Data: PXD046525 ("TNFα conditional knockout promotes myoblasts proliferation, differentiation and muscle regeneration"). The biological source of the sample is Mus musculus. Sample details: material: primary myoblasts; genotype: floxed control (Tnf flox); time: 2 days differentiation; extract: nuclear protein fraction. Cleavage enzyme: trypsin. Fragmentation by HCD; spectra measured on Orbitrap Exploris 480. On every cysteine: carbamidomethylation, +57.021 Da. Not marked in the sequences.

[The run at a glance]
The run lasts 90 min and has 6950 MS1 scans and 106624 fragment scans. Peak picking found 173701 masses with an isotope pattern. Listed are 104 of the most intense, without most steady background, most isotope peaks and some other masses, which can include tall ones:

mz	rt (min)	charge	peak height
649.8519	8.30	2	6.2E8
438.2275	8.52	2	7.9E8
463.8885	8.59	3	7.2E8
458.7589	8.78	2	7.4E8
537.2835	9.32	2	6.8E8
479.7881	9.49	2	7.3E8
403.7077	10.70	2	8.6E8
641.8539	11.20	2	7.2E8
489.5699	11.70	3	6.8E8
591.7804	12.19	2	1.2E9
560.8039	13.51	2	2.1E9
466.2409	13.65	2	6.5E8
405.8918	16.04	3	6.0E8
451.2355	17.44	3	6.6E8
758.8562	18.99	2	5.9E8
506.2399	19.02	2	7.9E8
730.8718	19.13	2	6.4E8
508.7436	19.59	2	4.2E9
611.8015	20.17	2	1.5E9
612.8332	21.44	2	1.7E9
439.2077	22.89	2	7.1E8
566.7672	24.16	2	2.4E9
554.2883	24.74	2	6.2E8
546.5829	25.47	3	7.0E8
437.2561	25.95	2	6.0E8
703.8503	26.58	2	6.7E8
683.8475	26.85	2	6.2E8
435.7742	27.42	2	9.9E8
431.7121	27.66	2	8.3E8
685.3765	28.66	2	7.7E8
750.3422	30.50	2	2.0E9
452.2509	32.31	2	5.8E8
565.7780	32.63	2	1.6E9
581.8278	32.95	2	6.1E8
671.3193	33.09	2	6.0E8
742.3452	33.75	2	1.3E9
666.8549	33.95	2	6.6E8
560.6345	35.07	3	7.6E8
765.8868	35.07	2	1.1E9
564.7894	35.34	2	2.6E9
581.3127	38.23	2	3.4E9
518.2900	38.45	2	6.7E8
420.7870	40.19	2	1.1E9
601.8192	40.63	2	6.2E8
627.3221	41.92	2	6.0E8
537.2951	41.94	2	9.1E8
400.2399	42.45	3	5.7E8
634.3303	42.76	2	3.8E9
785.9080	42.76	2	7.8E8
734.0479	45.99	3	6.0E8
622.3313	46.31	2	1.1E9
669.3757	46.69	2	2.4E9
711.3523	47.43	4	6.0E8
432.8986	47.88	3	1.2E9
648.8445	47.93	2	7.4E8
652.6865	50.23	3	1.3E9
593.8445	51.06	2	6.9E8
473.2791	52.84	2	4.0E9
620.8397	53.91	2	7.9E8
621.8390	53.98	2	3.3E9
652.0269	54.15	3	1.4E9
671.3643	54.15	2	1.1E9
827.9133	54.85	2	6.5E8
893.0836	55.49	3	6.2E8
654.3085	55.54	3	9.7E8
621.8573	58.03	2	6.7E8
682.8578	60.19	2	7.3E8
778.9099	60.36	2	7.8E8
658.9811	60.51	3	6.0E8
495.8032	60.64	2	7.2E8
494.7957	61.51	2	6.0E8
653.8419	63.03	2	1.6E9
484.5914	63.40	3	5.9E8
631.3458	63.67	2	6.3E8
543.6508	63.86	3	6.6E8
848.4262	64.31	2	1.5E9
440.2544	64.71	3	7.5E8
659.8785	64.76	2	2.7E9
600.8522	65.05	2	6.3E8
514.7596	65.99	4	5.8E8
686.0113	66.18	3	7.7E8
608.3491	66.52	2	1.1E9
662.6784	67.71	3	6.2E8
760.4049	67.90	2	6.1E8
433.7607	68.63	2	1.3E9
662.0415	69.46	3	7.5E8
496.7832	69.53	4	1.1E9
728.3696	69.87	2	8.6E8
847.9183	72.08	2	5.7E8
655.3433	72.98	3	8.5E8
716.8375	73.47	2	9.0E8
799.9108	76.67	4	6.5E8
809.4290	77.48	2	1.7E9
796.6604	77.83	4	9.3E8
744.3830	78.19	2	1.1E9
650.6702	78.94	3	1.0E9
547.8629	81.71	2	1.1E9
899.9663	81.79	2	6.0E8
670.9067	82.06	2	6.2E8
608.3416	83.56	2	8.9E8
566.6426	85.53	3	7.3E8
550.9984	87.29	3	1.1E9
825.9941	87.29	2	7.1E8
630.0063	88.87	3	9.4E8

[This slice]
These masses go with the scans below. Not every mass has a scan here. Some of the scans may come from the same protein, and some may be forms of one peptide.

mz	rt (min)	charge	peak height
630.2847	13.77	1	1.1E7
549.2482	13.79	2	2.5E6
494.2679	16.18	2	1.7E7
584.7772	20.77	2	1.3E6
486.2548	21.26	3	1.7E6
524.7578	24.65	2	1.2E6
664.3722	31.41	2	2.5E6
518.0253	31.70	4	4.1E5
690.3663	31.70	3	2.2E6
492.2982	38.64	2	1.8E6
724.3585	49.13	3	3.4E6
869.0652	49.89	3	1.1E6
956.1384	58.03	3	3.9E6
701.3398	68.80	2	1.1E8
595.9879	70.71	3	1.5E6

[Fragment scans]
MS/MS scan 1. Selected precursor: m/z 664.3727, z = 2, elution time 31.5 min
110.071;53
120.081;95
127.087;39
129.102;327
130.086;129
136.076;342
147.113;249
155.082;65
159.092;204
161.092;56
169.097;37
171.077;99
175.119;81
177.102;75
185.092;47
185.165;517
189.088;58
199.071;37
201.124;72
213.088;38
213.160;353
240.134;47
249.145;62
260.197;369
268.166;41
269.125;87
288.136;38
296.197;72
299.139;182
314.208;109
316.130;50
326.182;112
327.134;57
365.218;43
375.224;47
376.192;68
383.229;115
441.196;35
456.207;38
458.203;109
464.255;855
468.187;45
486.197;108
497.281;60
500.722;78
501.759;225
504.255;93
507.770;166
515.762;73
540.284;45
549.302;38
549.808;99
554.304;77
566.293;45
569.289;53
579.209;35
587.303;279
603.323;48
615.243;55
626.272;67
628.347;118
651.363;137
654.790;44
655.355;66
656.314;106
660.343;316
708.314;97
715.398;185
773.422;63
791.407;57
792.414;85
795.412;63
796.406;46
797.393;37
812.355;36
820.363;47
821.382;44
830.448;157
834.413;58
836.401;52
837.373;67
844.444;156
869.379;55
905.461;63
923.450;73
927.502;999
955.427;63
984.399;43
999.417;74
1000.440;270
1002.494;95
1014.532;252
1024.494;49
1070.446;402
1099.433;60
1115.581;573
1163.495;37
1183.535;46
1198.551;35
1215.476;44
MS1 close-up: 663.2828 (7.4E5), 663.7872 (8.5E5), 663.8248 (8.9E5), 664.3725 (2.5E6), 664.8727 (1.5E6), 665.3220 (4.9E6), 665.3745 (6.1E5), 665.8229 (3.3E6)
Explained peaks: y1 +R 175.119 | y4 +GSG 376.192 | y5 +Q 504.255 | y6 +V 603.323 | y7 +G 660.343 | y8 +L 773.422 | y9 +G 830.448 | y10 +P 927.502 | y10²⁺ 464.255 | y11 +S 1014.532 | y11²⁺ 507.770 | y12 +T 1115.581 | b2 +LV 213.160 | b3 +T 314.208 | b3-H2O 296.197 | b4-H2O 383.229 | a2 185.165 | PGL internal 268.166
Candidate: LVTSPGLGVQGSGR
ID confidence: near certain, 99%
Close rivals: none in contention
Source protein: Immunoglobulin-like and fibronectin type III domain-containing protein 1 (Igfn1, Q3KNY0)

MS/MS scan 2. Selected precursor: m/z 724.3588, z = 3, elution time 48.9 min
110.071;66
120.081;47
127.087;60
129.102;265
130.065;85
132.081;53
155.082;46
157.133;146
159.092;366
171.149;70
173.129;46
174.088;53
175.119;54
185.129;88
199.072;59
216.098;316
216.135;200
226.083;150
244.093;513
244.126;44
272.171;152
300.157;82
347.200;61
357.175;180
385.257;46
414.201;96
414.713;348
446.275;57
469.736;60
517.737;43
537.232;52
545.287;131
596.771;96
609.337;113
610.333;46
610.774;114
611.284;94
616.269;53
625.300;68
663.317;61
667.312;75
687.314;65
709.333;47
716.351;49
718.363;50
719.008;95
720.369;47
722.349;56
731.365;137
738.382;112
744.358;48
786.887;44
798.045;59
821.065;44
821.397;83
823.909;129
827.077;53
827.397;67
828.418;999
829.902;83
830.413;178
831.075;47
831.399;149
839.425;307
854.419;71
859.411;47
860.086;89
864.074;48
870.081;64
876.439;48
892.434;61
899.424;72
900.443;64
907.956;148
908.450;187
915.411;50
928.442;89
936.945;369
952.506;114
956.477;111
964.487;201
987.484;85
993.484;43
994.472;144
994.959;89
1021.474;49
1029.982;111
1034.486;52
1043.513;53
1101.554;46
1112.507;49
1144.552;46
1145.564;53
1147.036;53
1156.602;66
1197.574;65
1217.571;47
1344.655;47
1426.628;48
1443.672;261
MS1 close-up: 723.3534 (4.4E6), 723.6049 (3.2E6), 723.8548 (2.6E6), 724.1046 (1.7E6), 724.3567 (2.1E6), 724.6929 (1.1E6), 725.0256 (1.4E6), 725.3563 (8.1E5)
Explained peaks: y1 +R 175.119 | y2 +P 272.171 | y3 +I 385.257 | y4 +C 545.287 | y5 +W 731.365 | y6 +P 828.418 | y6²⁺ 414.713 | y7 +Q 956.477 | y8 +S 1043.513 | y9 +T 1144.552 | y12 +PSD 1443.672 | y14²⁺ +SK 829.902 | y16²⁺ +GV 907.956 | y17²⁺ +L 964.487 | b2 +NE 244.093 | b3 +L 357.175 | b4 +G 414.201 | y12-NH3 1426.628 | y14-NH3²⁺ 821.397 | y16-NH3²⁺ 899.424 | b2-H2O 226.083 | b12-H2O 1197.574 | b13-H2O²⁺ 663.317 | a2 216.098 | SK internal 216.135 | Imm-W 159.092 | y16²⁺ 13C 908.450 | y9 13C 1145.564
Candidate: NELGVSKPSDTSQPWCIPR
ID confidence: near certain, 99%
Close rivals: none in contention
Source protein: Immunoglobulin-like and fibronectin type III domain-containing protein 1 (Igfn1, Q3KNY0)
Another precursor seems to contribute: IADPEHDHTGFLTEYVATR [z=3] - b2 185.129 | b3 300.157 | y4 446.275 | y5 609.337 | y6 738.382 | y7 839.425 | y8 952.506 | y10 1156.602

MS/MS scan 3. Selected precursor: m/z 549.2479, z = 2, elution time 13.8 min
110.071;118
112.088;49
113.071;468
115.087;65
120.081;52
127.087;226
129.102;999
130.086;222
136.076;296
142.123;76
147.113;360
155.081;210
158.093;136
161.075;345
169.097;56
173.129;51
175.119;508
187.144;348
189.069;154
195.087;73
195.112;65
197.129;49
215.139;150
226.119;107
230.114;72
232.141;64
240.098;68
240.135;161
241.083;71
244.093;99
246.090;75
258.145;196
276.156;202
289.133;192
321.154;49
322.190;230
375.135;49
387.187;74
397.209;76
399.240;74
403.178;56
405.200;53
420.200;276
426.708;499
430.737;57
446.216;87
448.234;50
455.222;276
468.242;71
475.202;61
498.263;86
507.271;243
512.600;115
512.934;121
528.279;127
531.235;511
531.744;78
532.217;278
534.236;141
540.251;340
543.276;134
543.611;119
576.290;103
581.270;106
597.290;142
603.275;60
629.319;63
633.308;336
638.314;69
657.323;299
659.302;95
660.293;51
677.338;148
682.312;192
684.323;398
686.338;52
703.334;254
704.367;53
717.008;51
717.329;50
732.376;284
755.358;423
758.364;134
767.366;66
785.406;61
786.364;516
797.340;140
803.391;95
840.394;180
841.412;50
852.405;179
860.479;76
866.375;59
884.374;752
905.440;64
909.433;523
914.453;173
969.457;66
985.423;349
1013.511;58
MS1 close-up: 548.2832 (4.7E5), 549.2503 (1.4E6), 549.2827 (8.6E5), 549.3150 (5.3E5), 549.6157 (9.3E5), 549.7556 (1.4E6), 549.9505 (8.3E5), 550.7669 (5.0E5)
Explained peaks: y1 +K 147.113 | y3 +SY 397.209 | y4 +A 468.242 | y5 +E 597.290 | y6 +S 684.323 | y7 +A 755.358 | y8 +P 852.405 | y8²⁺ 426.708 | y9 +G 909.433 | y9²⁺ 455.222 | b2 +GM 189.069 | b3 +G 246.090 | y1-H2O 129.102 | y1-NH3 130.086 | y9-H2O²⁺ 446.216 | a2 161.075 | precursor-H2O²⁺ 540.251 | GPA internal 226.119 | Imm-Y 136.076
Candidate: GMGPASEASYK
ID confidence: very likely, 90%
Close rivals: none in contention
Source protein: Immunoglobulin-like and fibronectin type III domain-containing protein 1 (Igfn1, Q3KNY0)

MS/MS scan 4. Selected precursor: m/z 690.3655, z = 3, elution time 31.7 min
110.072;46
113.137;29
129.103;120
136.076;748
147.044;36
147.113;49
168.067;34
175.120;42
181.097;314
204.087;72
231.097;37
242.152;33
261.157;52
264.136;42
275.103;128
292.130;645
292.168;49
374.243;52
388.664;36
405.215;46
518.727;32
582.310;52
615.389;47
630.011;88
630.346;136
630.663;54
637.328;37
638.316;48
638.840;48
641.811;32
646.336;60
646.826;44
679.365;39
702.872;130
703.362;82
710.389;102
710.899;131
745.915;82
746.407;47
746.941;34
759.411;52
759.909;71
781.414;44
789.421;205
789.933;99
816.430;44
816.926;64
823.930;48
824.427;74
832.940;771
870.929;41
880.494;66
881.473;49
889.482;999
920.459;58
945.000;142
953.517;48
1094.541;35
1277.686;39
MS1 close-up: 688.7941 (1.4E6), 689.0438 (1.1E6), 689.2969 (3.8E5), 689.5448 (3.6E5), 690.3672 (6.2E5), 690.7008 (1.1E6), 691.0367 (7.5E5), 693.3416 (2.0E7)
Explained peaks: y1 +K 147.113 | y2 +N 261.157 | y3 +I 374.243 | y5 +LQ 615.389 | y12²⁺ 710.389 | y13²⁺ +A 745.915 | y14²⁺ +S 789.421 | y15²⁺ +S 832.940 | y16²⁺ +I 889.482 | y17²⁺ +Q 953.517 | b2 +YQ 292.130 | b3 +I 405.215 | y1-H2O 129.103 | y15-H2O²⁺ 823.930 | y15-NH3²⁺ 824.427 | y17-NH3²⁺ 945.000 | b2-NH3 275.103 | a2 264.136 | QI internal 242.152 | Imm-H 110.072 | Imm-Y 136.076
Candidate: YQISSAPGREEHVLQINK
ID confidence: near certain, 99%
Close rivals: none in contention
Source protein: Immunoglobulin-like and fibronectin type III domain-containing protein 1 (Igfn1, Q3KNY0)

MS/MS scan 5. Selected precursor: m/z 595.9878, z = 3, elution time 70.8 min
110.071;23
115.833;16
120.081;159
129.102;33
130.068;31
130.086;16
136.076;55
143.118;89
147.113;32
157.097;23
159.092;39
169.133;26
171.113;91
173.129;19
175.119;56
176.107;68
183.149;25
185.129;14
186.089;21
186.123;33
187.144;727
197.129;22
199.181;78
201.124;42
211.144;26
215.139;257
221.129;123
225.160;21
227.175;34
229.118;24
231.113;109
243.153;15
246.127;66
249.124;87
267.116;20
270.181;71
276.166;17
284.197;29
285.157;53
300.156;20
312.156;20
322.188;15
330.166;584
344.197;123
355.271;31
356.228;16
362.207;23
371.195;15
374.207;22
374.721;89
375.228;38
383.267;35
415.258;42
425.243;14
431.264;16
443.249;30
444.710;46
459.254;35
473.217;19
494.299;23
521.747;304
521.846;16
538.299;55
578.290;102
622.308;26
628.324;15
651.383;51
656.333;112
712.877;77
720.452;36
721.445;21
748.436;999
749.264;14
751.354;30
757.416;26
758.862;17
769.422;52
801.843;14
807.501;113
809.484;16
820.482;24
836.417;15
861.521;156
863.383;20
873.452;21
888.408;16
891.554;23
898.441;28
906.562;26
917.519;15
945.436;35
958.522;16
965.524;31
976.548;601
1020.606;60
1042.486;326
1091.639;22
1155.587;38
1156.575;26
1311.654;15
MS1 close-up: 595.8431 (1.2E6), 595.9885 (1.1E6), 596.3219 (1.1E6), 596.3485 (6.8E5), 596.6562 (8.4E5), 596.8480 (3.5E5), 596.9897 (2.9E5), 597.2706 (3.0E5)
Explained peaks: y1 +R 175.119 | y2 +F 322.188 | y4 +YH 622.308 | y5 +E 751.354 | y6 +H 888.408 | y6²⁺ 444.710 | y7 +G 945.436 | y7²⁺ 473.217 | y8 +P 1042.486 | y8²⁺ 521.747 | y9²⁺ +L 578.290 | y11 +GV 1311.654 | y11²⁺ 656.333 | y12²⁺ +L 712.877 | y13²⁺ +L 769.422 | b2 +FT 249.124 | b3 +L 362.207 | b2-H2O 231.113 | b3-H2O 344.197 | a2 221.129 | LGV internal 270.181 | LLG internal 284.197 | LLGV internal 383.267 | Imm-H 110.071 | Imm-F 120.081 | Imm-Y 136.076
Candidate: FTLLGVLPGHEYHFR
ID confidence: near certain, 99%
Close rivals: none in contention
Source protein: Immunoglobulin-like and fibronectin type III domain-containing protein 1 (Igfn1, Q3KNY0)
Another precursor seems to contribute: TLDLPIYVTR [z=2] - b2 215.139 | y2 276.166 | b3 330.166 | b4 443.249 | y4 538.299 | y5 651.383 | y6 748.436 | y7 861.521 | y8 976.548

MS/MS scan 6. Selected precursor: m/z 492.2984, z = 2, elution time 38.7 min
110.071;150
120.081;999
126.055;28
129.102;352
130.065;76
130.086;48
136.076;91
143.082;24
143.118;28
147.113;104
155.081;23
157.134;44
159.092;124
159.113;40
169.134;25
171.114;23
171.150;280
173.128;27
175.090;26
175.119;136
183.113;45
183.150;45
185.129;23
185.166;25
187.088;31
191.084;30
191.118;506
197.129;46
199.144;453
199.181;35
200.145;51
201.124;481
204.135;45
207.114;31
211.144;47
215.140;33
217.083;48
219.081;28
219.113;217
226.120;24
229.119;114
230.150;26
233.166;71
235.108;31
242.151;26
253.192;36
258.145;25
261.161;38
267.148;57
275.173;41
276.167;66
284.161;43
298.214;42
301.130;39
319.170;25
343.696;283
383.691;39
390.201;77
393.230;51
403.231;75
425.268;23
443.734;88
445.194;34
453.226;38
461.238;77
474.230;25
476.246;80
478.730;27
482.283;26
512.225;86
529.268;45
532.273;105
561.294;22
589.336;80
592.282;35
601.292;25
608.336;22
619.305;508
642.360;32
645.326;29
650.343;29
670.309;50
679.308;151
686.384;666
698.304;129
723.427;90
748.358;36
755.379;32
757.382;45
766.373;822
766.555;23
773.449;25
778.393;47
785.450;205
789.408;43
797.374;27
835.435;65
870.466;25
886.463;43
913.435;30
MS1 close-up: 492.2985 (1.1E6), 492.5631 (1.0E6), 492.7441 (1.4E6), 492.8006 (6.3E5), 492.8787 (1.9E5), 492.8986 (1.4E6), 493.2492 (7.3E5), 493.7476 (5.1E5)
Explained peaks: y1 +R 175.119 | y2 +T 276.167 | y4 +AE 476.246 | y5 +L 589.336 | y6 +P 686.384 | y6²⁺ 343.696 | y7 +V 785.450 | y7²⁺ 393.230 | b2 +VV 199.144 | b3 +V 298.214 | a2 171.150
Candidate: VVVPLAETR
ID confidence: near certain, 99%
Close rivals: none in contention
Source protein: Immunoglobulin-like and fibronectin type III domain-containing protein 1 (Igfn1, Q3KNY0)
Another precursor seems to contribute: AFFSEVER [z=2] - b2 219.113 | y3 403.231 | y4 532.273 | y5 619.305 | y6 766.373

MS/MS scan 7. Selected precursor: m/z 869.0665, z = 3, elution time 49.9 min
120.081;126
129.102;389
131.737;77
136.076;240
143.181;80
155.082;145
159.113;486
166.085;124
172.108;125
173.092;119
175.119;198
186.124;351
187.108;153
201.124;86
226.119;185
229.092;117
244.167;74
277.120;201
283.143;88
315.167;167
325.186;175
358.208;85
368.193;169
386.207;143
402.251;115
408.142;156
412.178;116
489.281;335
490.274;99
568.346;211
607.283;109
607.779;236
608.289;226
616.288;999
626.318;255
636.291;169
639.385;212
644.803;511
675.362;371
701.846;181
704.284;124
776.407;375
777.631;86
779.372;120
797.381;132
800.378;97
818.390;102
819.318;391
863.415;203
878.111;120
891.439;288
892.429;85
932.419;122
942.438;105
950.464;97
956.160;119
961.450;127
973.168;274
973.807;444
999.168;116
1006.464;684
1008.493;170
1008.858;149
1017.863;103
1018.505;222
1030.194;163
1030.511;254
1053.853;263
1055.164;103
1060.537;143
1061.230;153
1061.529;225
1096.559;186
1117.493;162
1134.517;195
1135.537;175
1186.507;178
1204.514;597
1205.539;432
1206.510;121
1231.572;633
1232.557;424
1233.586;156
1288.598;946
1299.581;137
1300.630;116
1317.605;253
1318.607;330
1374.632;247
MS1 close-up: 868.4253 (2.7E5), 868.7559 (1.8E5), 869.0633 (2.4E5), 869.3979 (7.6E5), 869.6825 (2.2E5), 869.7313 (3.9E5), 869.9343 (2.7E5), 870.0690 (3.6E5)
Explained peaks: y1 +R 175.119 | y3 +NL 402.251 | y4 +S 489.281 | y5 +W 675.362 | y6 +T 776.407 | y7 +D 891.439 | y8 +D 1006.464 | y9 +Q 1134.517 | y10 +P 1231.572 | y10²⁺ 616.288 | y11 +G 1288.598 | y11²⁺ 644.803 | b4 386.207 | b9 797.381 | b12 +YED 1204.514 | b13 +I 1317.605 | b14 +G 1374.632 | b16²⁺ +PQ 800.378 | y9-NH3 1117.493 | y10-H2O²⁺ 607.283 | y10-NH3²⁺ 607.779 | y11-NH3²⁺ 636.291 | b4-H2O 368.193 | b9-H2O 779.372 | b10-H2O 942.438 | b12-H2O 1186.507 | b13-H2O 1299.581 | a2 173.092 | a4 358.208 | PG internal 155.082 | GK internal 186.124 | PQ internal 226.119 | GPQ internal 283.143 | SNL internal 315.167 | YED internal 408.142 | Imm-Y 136.076 | b13 13C 1318.607
Candidate: EAGKPGGAEYEDIGPQDDTWSNLR
ID confidence: near certain, 99%
Close rivals: none in contention
Source protein: Immunoglobulin-like and fibronectin type III domain-containing protein 1 (Igfn1, Q3KNY0)

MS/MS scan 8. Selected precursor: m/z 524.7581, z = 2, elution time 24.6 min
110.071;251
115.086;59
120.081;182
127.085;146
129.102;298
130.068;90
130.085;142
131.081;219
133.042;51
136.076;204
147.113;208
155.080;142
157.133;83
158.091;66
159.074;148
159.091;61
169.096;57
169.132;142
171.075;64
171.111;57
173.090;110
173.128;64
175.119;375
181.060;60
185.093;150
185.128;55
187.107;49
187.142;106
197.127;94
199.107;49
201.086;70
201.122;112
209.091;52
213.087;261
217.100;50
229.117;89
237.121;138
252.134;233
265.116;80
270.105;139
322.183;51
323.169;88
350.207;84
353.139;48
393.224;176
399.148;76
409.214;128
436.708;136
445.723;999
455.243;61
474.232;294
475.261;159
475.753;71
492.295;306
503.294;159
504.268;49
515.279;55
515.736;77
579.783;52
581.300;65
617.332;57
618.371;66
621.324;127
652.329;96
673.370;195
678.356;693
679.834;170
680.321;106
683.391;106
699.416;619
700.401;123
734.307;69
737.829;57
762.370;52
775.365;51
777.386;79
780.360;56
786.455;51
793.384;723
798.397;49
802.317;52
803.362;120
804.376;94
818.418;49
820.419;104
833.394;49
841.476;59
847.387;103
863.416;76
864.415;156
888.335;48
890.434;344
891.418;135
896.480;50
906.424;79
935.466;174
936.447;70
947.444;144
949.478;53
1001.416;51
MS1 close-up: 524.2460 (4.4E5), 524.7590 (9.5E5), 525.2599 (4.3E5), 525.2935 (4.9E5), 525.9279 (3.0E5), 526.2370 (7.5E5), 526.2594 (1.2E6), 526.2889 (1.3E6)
Explained peaks: y1 +R 175.119 | y2 +F 322.183 | y3 +A 393.224 | y4 +V 492.295 | y5 +E 621.324 | y6 +G 678.356 | y7 +D 793.384 | y8 +P 890.434 | y8²⁺ 445.723 | y9 +G 947.444 | y9²⁺ 474.232 | b2 +TG 159.074 | y1-NH3 158.091 | y4-NH3 475.261 | y7-H2O 775.365 | y8-H2O²⁺ 436.708 | b4-H2O 353.139 | a2 131.081 | PDGE internal 399.148 | Imm-F 120.081
Candidate: TGPDGEVAFR
ID confidence: near certain, 99%
Close rivals: none in contention
Source protein: Immunoglobulin-like and fibronectin type III domain-containing protein 1 (Igfn1, Q3KNY0)

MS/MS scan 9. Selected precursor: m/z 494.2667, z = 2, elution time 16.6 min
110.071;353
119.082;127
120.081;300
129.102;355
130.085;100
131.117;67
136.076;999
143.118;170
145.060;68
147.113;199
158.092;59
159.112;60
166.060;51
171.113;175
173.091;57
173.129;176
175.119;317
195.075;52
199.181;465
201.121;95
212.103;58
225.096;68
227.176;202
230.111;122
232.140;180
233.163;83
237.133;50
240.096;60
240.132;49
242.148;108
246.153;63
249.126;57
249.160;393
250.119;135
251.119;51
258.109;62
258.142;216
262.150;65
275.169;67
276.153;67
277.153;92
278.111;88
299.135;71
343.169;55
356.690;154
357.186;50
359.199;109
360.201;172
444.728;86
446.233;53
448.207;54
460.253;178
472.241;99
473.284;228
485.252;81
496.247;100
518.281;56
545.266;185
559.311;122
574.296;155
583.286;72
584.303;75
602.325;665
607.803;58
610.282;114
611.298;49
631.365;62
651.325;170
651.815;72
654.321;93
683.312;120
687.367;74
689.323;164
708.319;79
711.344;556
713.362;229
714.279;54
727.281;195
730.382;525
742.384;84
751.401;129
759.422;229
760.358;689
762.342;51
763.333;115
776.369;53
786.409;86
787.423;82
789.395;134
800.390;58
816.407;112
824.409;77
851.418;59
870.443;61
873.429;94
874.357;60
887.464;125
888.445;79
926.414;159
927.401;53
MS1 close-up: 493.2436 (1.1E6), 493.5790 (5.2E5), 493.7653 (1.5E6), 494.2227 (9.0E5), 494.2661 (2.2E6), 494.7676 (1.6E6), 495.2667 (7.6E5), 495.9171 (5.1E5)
Explained peaks: y1 +R 175.119 | y2 +G 232.140 | y3 +Q 360.201 | y4 +I 473.284 | y5 +E 602.325 | y6 +Q 730.382 | b2 +SG 145.060 | b3 +L 258.142 | y1-NH3 158.092 | y3-NH3 343.169 | y6-NH3 713.362 | y6-H2O²⁺ 356.690 | y6-NH3²⁺ 357.186 | b3-H2O 240.132 | b6-NH3 611.298 | precursor-H2O²⁺ 485.252
Candidate: SGLQEIQGR
ID confidence: near certain, 99%
Close rivals: none in contention
Source protein: Immunoglobulin-like and fibronectin type III domain-containing protein 1 (Igfn1, Q3KNY0)

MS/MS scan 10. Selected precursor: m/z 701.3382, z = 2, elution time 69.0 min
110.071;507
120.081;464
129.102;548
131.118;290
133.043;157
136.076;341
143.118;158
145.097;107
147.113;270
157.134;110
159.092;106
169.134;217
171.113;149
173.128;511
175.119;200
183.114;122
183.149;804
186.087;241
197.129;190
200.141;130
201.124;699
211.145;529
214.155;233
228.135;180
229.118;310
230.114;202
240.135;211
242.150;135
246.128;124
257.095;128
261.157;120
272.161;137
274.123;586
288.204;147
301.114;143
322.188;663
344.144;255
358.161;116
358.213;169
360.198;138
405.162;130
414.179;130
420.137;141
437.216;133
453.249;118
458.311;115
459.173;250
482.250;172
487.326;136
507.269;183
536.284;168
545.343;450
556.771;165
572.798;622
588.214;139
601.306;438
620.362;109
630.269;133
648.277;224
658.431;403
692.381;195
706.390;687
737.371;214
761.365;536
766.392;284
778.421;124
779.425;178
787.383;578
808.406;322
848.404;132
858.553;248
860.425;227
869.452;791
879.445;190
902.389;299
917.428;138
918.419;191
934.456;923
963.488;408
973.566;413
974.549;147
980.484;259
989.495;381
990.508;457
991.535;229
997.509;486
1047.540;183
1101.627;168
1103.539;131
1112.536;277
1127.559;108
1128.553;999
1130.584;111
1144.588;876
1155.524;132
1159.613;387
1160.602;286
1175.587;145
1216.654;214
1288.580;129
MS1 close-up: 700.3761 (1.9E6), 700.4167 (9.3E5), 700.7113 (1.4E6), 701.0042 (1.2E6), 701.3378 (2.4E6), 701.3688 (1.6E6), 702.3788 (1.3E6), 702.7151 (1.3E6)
Explained peaks: y1 +R 175.119 | y2 +F 322.188 | y3 +D 437.216 | y4 +V 536.284 | y6 +GI 706.390 | y7 +Y 869.452 | y8 +Q 997.509 | y9 +M 1128.553 | y10 +C 1288.580 | b2 +IC 274.123 | b3 +M 405.162 | y8-NH3 980.484 | a2 246.128 | CMQ internal 420.137 | Imm-F 120.081 | Imm-C(cam) 133.043 | Imm-Y 136.076
Candidate: ICMQYGIVDFR
ID confidence: near certain, 99%
Close rivals: none in contention
Source protein: Immunoglobulin-like and fibronectin type III domain-containing protein 1 (Igfn1, Q3KNY0)
Another precursor seems to contribute: ANDQDSLISGILR [z=2] - b2 186.087 | y2 288.204 | b3 301.114 | y4 458.311 | y5 545.343 | y9 973.566 | y10 1101.627 | y11 1216.654

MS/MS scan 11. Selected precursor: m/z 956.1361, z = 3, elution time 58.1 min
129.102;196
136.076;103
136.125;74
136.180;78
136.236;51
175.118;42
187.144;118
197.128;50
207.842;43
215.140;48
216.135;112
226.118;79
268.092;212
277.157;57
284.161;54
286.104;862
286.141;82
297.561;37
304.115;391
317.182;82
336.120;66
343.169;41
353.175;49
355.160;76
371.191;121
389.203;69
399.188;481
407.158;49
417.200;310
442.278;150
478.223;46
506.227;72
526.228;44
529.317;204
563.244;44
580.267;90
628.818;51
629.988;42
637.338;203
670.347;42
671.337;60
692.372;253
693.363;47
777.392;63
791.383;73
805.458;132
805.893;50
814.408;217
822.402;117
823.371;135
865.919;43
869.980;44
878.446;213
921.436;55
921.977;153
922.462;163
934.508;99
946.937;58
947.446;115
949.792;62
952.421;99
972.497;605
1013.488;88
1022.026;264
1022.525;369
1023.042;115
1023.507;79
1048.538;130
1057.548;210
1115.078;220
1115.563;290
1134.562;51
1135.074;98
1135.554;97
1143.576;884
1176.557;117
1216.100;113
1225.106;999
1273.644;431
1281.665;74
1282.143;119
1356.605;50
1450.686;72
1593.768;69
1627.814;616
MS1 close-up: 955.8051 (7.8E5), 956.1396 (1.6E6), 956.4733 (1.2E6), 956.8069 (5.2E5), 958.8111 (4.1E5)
Explained peaks: y1 +R 175.118 | y4 +PLG 442.278 | y5 +S 529.317 | y6 +Y 692.372 | y7 +L 805.458 | y8 +E 934.508 | y9 +N 1048.538 | y11 +PQ 1273.644 | y11²⁺ 637.338 | y14 +PQE 1627.814 | y14²⁺ 814.408 | y15²⁺ +K 878.446 | y16²⁺ +S 921.977 | y17²⁺ +T 972.497 | y18²⁺ +V 1022.026 | y19²⁺ +A 1057.548 | y20²⁺ +D 1115.078 | y21²⁺ +G 1143.576 | y22²⁺ +Y 1225.106 | y23²⁺ +I 1281.665 | b3 +DST 304.115 | b4 +I 417.200 | b5 +Y 580.267 | y11-NH3²⁺ 628.818 | y14-NH3²⁺ 805.893 | y21-H2O²⁺ 1134.562 | y21-NH3²⁺ 1135.074 | y22-H2O²⁺ 1216.100 | b3-H2O 286.104 | b4-H2O 399.188 | a4 389.203 | precursor-H2O³⁺ 949.792 | TI-CO internal 187.144 | TI-H2O internal 197.128 | TI internal 215.140 | SK internal 216.135 | PQ internal 226.118 | IY internal 277.157 | DAV internal 286.141 | TSK internal 317.182 | YGD internal 336.120 | PQE internal 355.160 | YGDA internal 407.158 | Imm-Y 136.076 | y18²⁺ 13C 1022.525
Candidate: DSTIYGDAVTSKPQEPQNELYSPLGR at M+1
ID confidence: near certain, 99%
Close rivals: none in contention
Source protein: Immunoglobulin-like and fibronectin type III domain-containing protein 1 (Igfn1, Q3KNY0)

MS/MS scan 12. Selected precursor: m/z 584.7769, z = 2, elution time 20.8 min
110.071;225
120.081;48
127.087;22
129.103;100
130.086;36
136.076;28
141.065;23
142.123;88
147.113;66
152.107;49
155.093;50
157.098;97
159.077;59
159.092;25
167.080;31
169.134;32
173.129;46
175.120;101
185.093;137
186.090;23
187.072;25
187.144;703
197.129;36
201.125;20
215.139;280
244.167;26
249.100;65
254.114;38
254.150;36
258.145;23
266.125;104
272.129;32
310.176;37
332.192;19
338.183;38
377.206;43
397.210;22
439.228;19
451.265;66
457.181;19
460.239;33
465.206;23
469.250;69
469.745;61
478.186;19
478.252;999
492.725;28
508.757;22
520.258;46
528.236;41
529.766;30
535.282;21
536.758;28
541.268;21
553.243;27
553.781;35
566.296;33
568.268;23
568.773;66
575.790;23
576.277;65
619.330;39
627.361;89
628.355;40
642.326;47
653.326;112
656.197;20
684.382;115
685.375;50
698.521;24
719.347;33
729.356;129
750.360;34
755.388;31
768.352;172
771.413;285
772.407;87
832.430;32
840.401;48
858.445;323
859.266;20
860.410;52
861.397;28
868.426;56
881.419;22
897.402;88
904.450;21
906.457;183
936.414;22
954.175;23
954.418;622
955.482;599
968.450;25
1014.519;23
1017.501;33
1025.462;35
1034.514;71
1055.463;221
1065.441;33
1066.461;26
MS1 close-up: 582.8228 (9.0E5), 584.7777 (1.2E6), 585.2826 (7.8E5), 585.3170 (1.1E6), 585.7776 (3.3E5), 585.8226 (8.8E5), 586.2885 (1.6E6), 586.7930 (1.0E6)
Explained peaks: y1 +R 175.120 | y2 +Y 338.183 | y3 +L 451.265 | y4 +D 566.296 | y5 +S 653.326 | y6 +D 768.352 | y7 +E 897.402 | y8 +G 954.418 | y9 +T 1055.463 | y9²⁺ 528.236 | b2 +LT 215.139 | y8-H2O 936.414 | b2-H2O 197.129 | b3-H2O 254.150 | a2 187.144 | a3 244.167 | Imm-Y 136.076
Candidate: LTGEDSDLYR
ID confidence: near certain, 99%
Close rivals: none in contention
Source protein: Immunoglobulin-like and fibronectin type III domain-containing protein 1 (Igfn1, Q3KNY0)
Another precursor seems to contribute: TLPSSGPQNLR [z=2] - y5 627.361 | y6 684.382 | y7 771.413 | y8 858.445

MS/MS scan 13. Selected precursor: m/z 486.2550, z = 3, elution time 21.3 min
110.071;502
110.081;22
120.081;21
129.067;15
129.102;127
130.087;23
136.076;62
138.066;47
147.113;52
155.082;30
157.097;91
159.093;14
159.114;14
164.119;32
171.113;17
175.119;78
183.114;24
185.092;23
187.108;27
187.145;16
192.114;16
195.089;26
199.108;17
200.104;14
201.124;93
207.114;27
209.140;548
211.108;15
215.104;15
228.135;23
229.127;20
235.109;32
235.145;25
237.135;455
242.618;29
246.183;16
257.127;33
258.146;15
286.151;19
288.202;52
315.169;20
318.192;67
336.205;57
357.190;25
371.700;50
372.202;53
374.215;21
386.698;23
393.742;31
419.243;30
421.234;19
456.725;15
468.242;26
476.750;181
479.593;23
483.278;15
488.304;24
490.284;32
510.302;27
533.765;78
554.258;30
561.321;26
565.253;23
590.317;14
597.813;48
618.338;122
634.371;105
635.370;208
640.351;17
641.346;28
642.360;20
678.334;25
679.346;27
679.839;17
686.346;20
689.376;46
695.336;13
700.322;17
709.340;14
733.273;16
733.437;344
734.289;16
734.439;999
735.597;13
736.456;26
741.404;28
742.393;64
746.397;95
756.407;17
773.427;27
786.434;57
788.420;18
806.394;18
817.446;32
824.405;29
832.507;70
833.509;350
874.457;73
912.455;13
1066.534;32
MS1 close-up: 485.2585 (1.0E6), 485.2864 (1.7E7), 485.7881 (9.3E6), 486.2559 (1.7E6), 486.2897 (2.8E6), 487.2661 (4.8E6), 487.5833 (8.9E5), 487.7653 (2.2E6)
Explained peaks: y1 +R 175.119 | y2 +L 288.202 | y5²⁺ +PED 315.169 | y6 +G 686.346 | y8 +PE 912.455 | y8²⁺ 456.725 | y10 +PG 1066.534 | y10²⁺ 533.765 | y11²⁺ +K 597.813 | y12²⁺ +Y 679.346 | b6 642.360 | b3-NH3 374.215 | a2 235.145 | Imm-Y 136.076
Candidate: VYKPGPEGPEDLR
ID confidence: very likely, 90%
Close rivals: none in contention
Source protein: Immunoglobulin-like and fibronectin type III domain-containing protein 1 (Igfn1, Q3KNY0)
Another precursor seems to contribute: HVVFIAQR [z=2] - b2 237.135 | b3 336.205 | b4 483.278 | y5 634.371 | y6 733.437 | y7 832.507

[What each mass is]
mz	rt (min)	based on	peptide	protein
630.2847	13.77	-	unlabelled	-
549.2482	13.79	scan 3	GMGPASEASYK	Igfn1
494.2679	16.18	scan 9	SGLQEIQGR	Igfn1
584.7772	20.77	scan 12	LTGEDSDLYR	Igfn1
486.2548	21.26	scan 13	VYKPGPEGPEDLR	Igfn1
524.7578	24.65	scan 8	TGPDGEVAFR	Igfn1
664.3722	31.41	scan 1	LVTSPGLGVQGSGR	Igfn1
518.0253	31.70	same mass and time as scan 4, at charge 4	YQISSAPGREEHVLQINK	Igfn1
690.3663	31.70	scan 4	YQISSAPGREEHVLQINK	Igfn1
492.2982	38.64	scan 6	VVVPLAETR	Igfn1
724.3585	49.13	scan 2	NELGVSKPSDTSQPWCIPR	Igfn1
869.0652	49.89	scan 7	EAGKPGGAEYEDIGPQDDTWSNLR	Igfn1
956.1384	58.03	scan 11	DSTIYGDAVTSKPQEPQNELYSPLGR at M+1	Igfn1
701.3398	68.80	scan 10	ICMQYGIVDFR	Igfn1
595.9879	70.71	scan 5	FTLLGVLPGHEYHFR	Igfn1

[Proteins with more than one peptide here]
- Scans 1, 2, 3, 4, 5, 6, 7, 8, 9, 10, 11, 12 and 13: 13 peptides of Immunoglobulin-like and fibronectin type III domain-containing protein 1 (Igfn1, Q3KNY0). These scans cover residues 233-260, 341-351, 470-478, 911-923, 927-935, 966-989, 1031-1044, 1379-1388, 1396-1406, 1863-1888, 2697-2711 and 2716-2734 of its 2849 residues.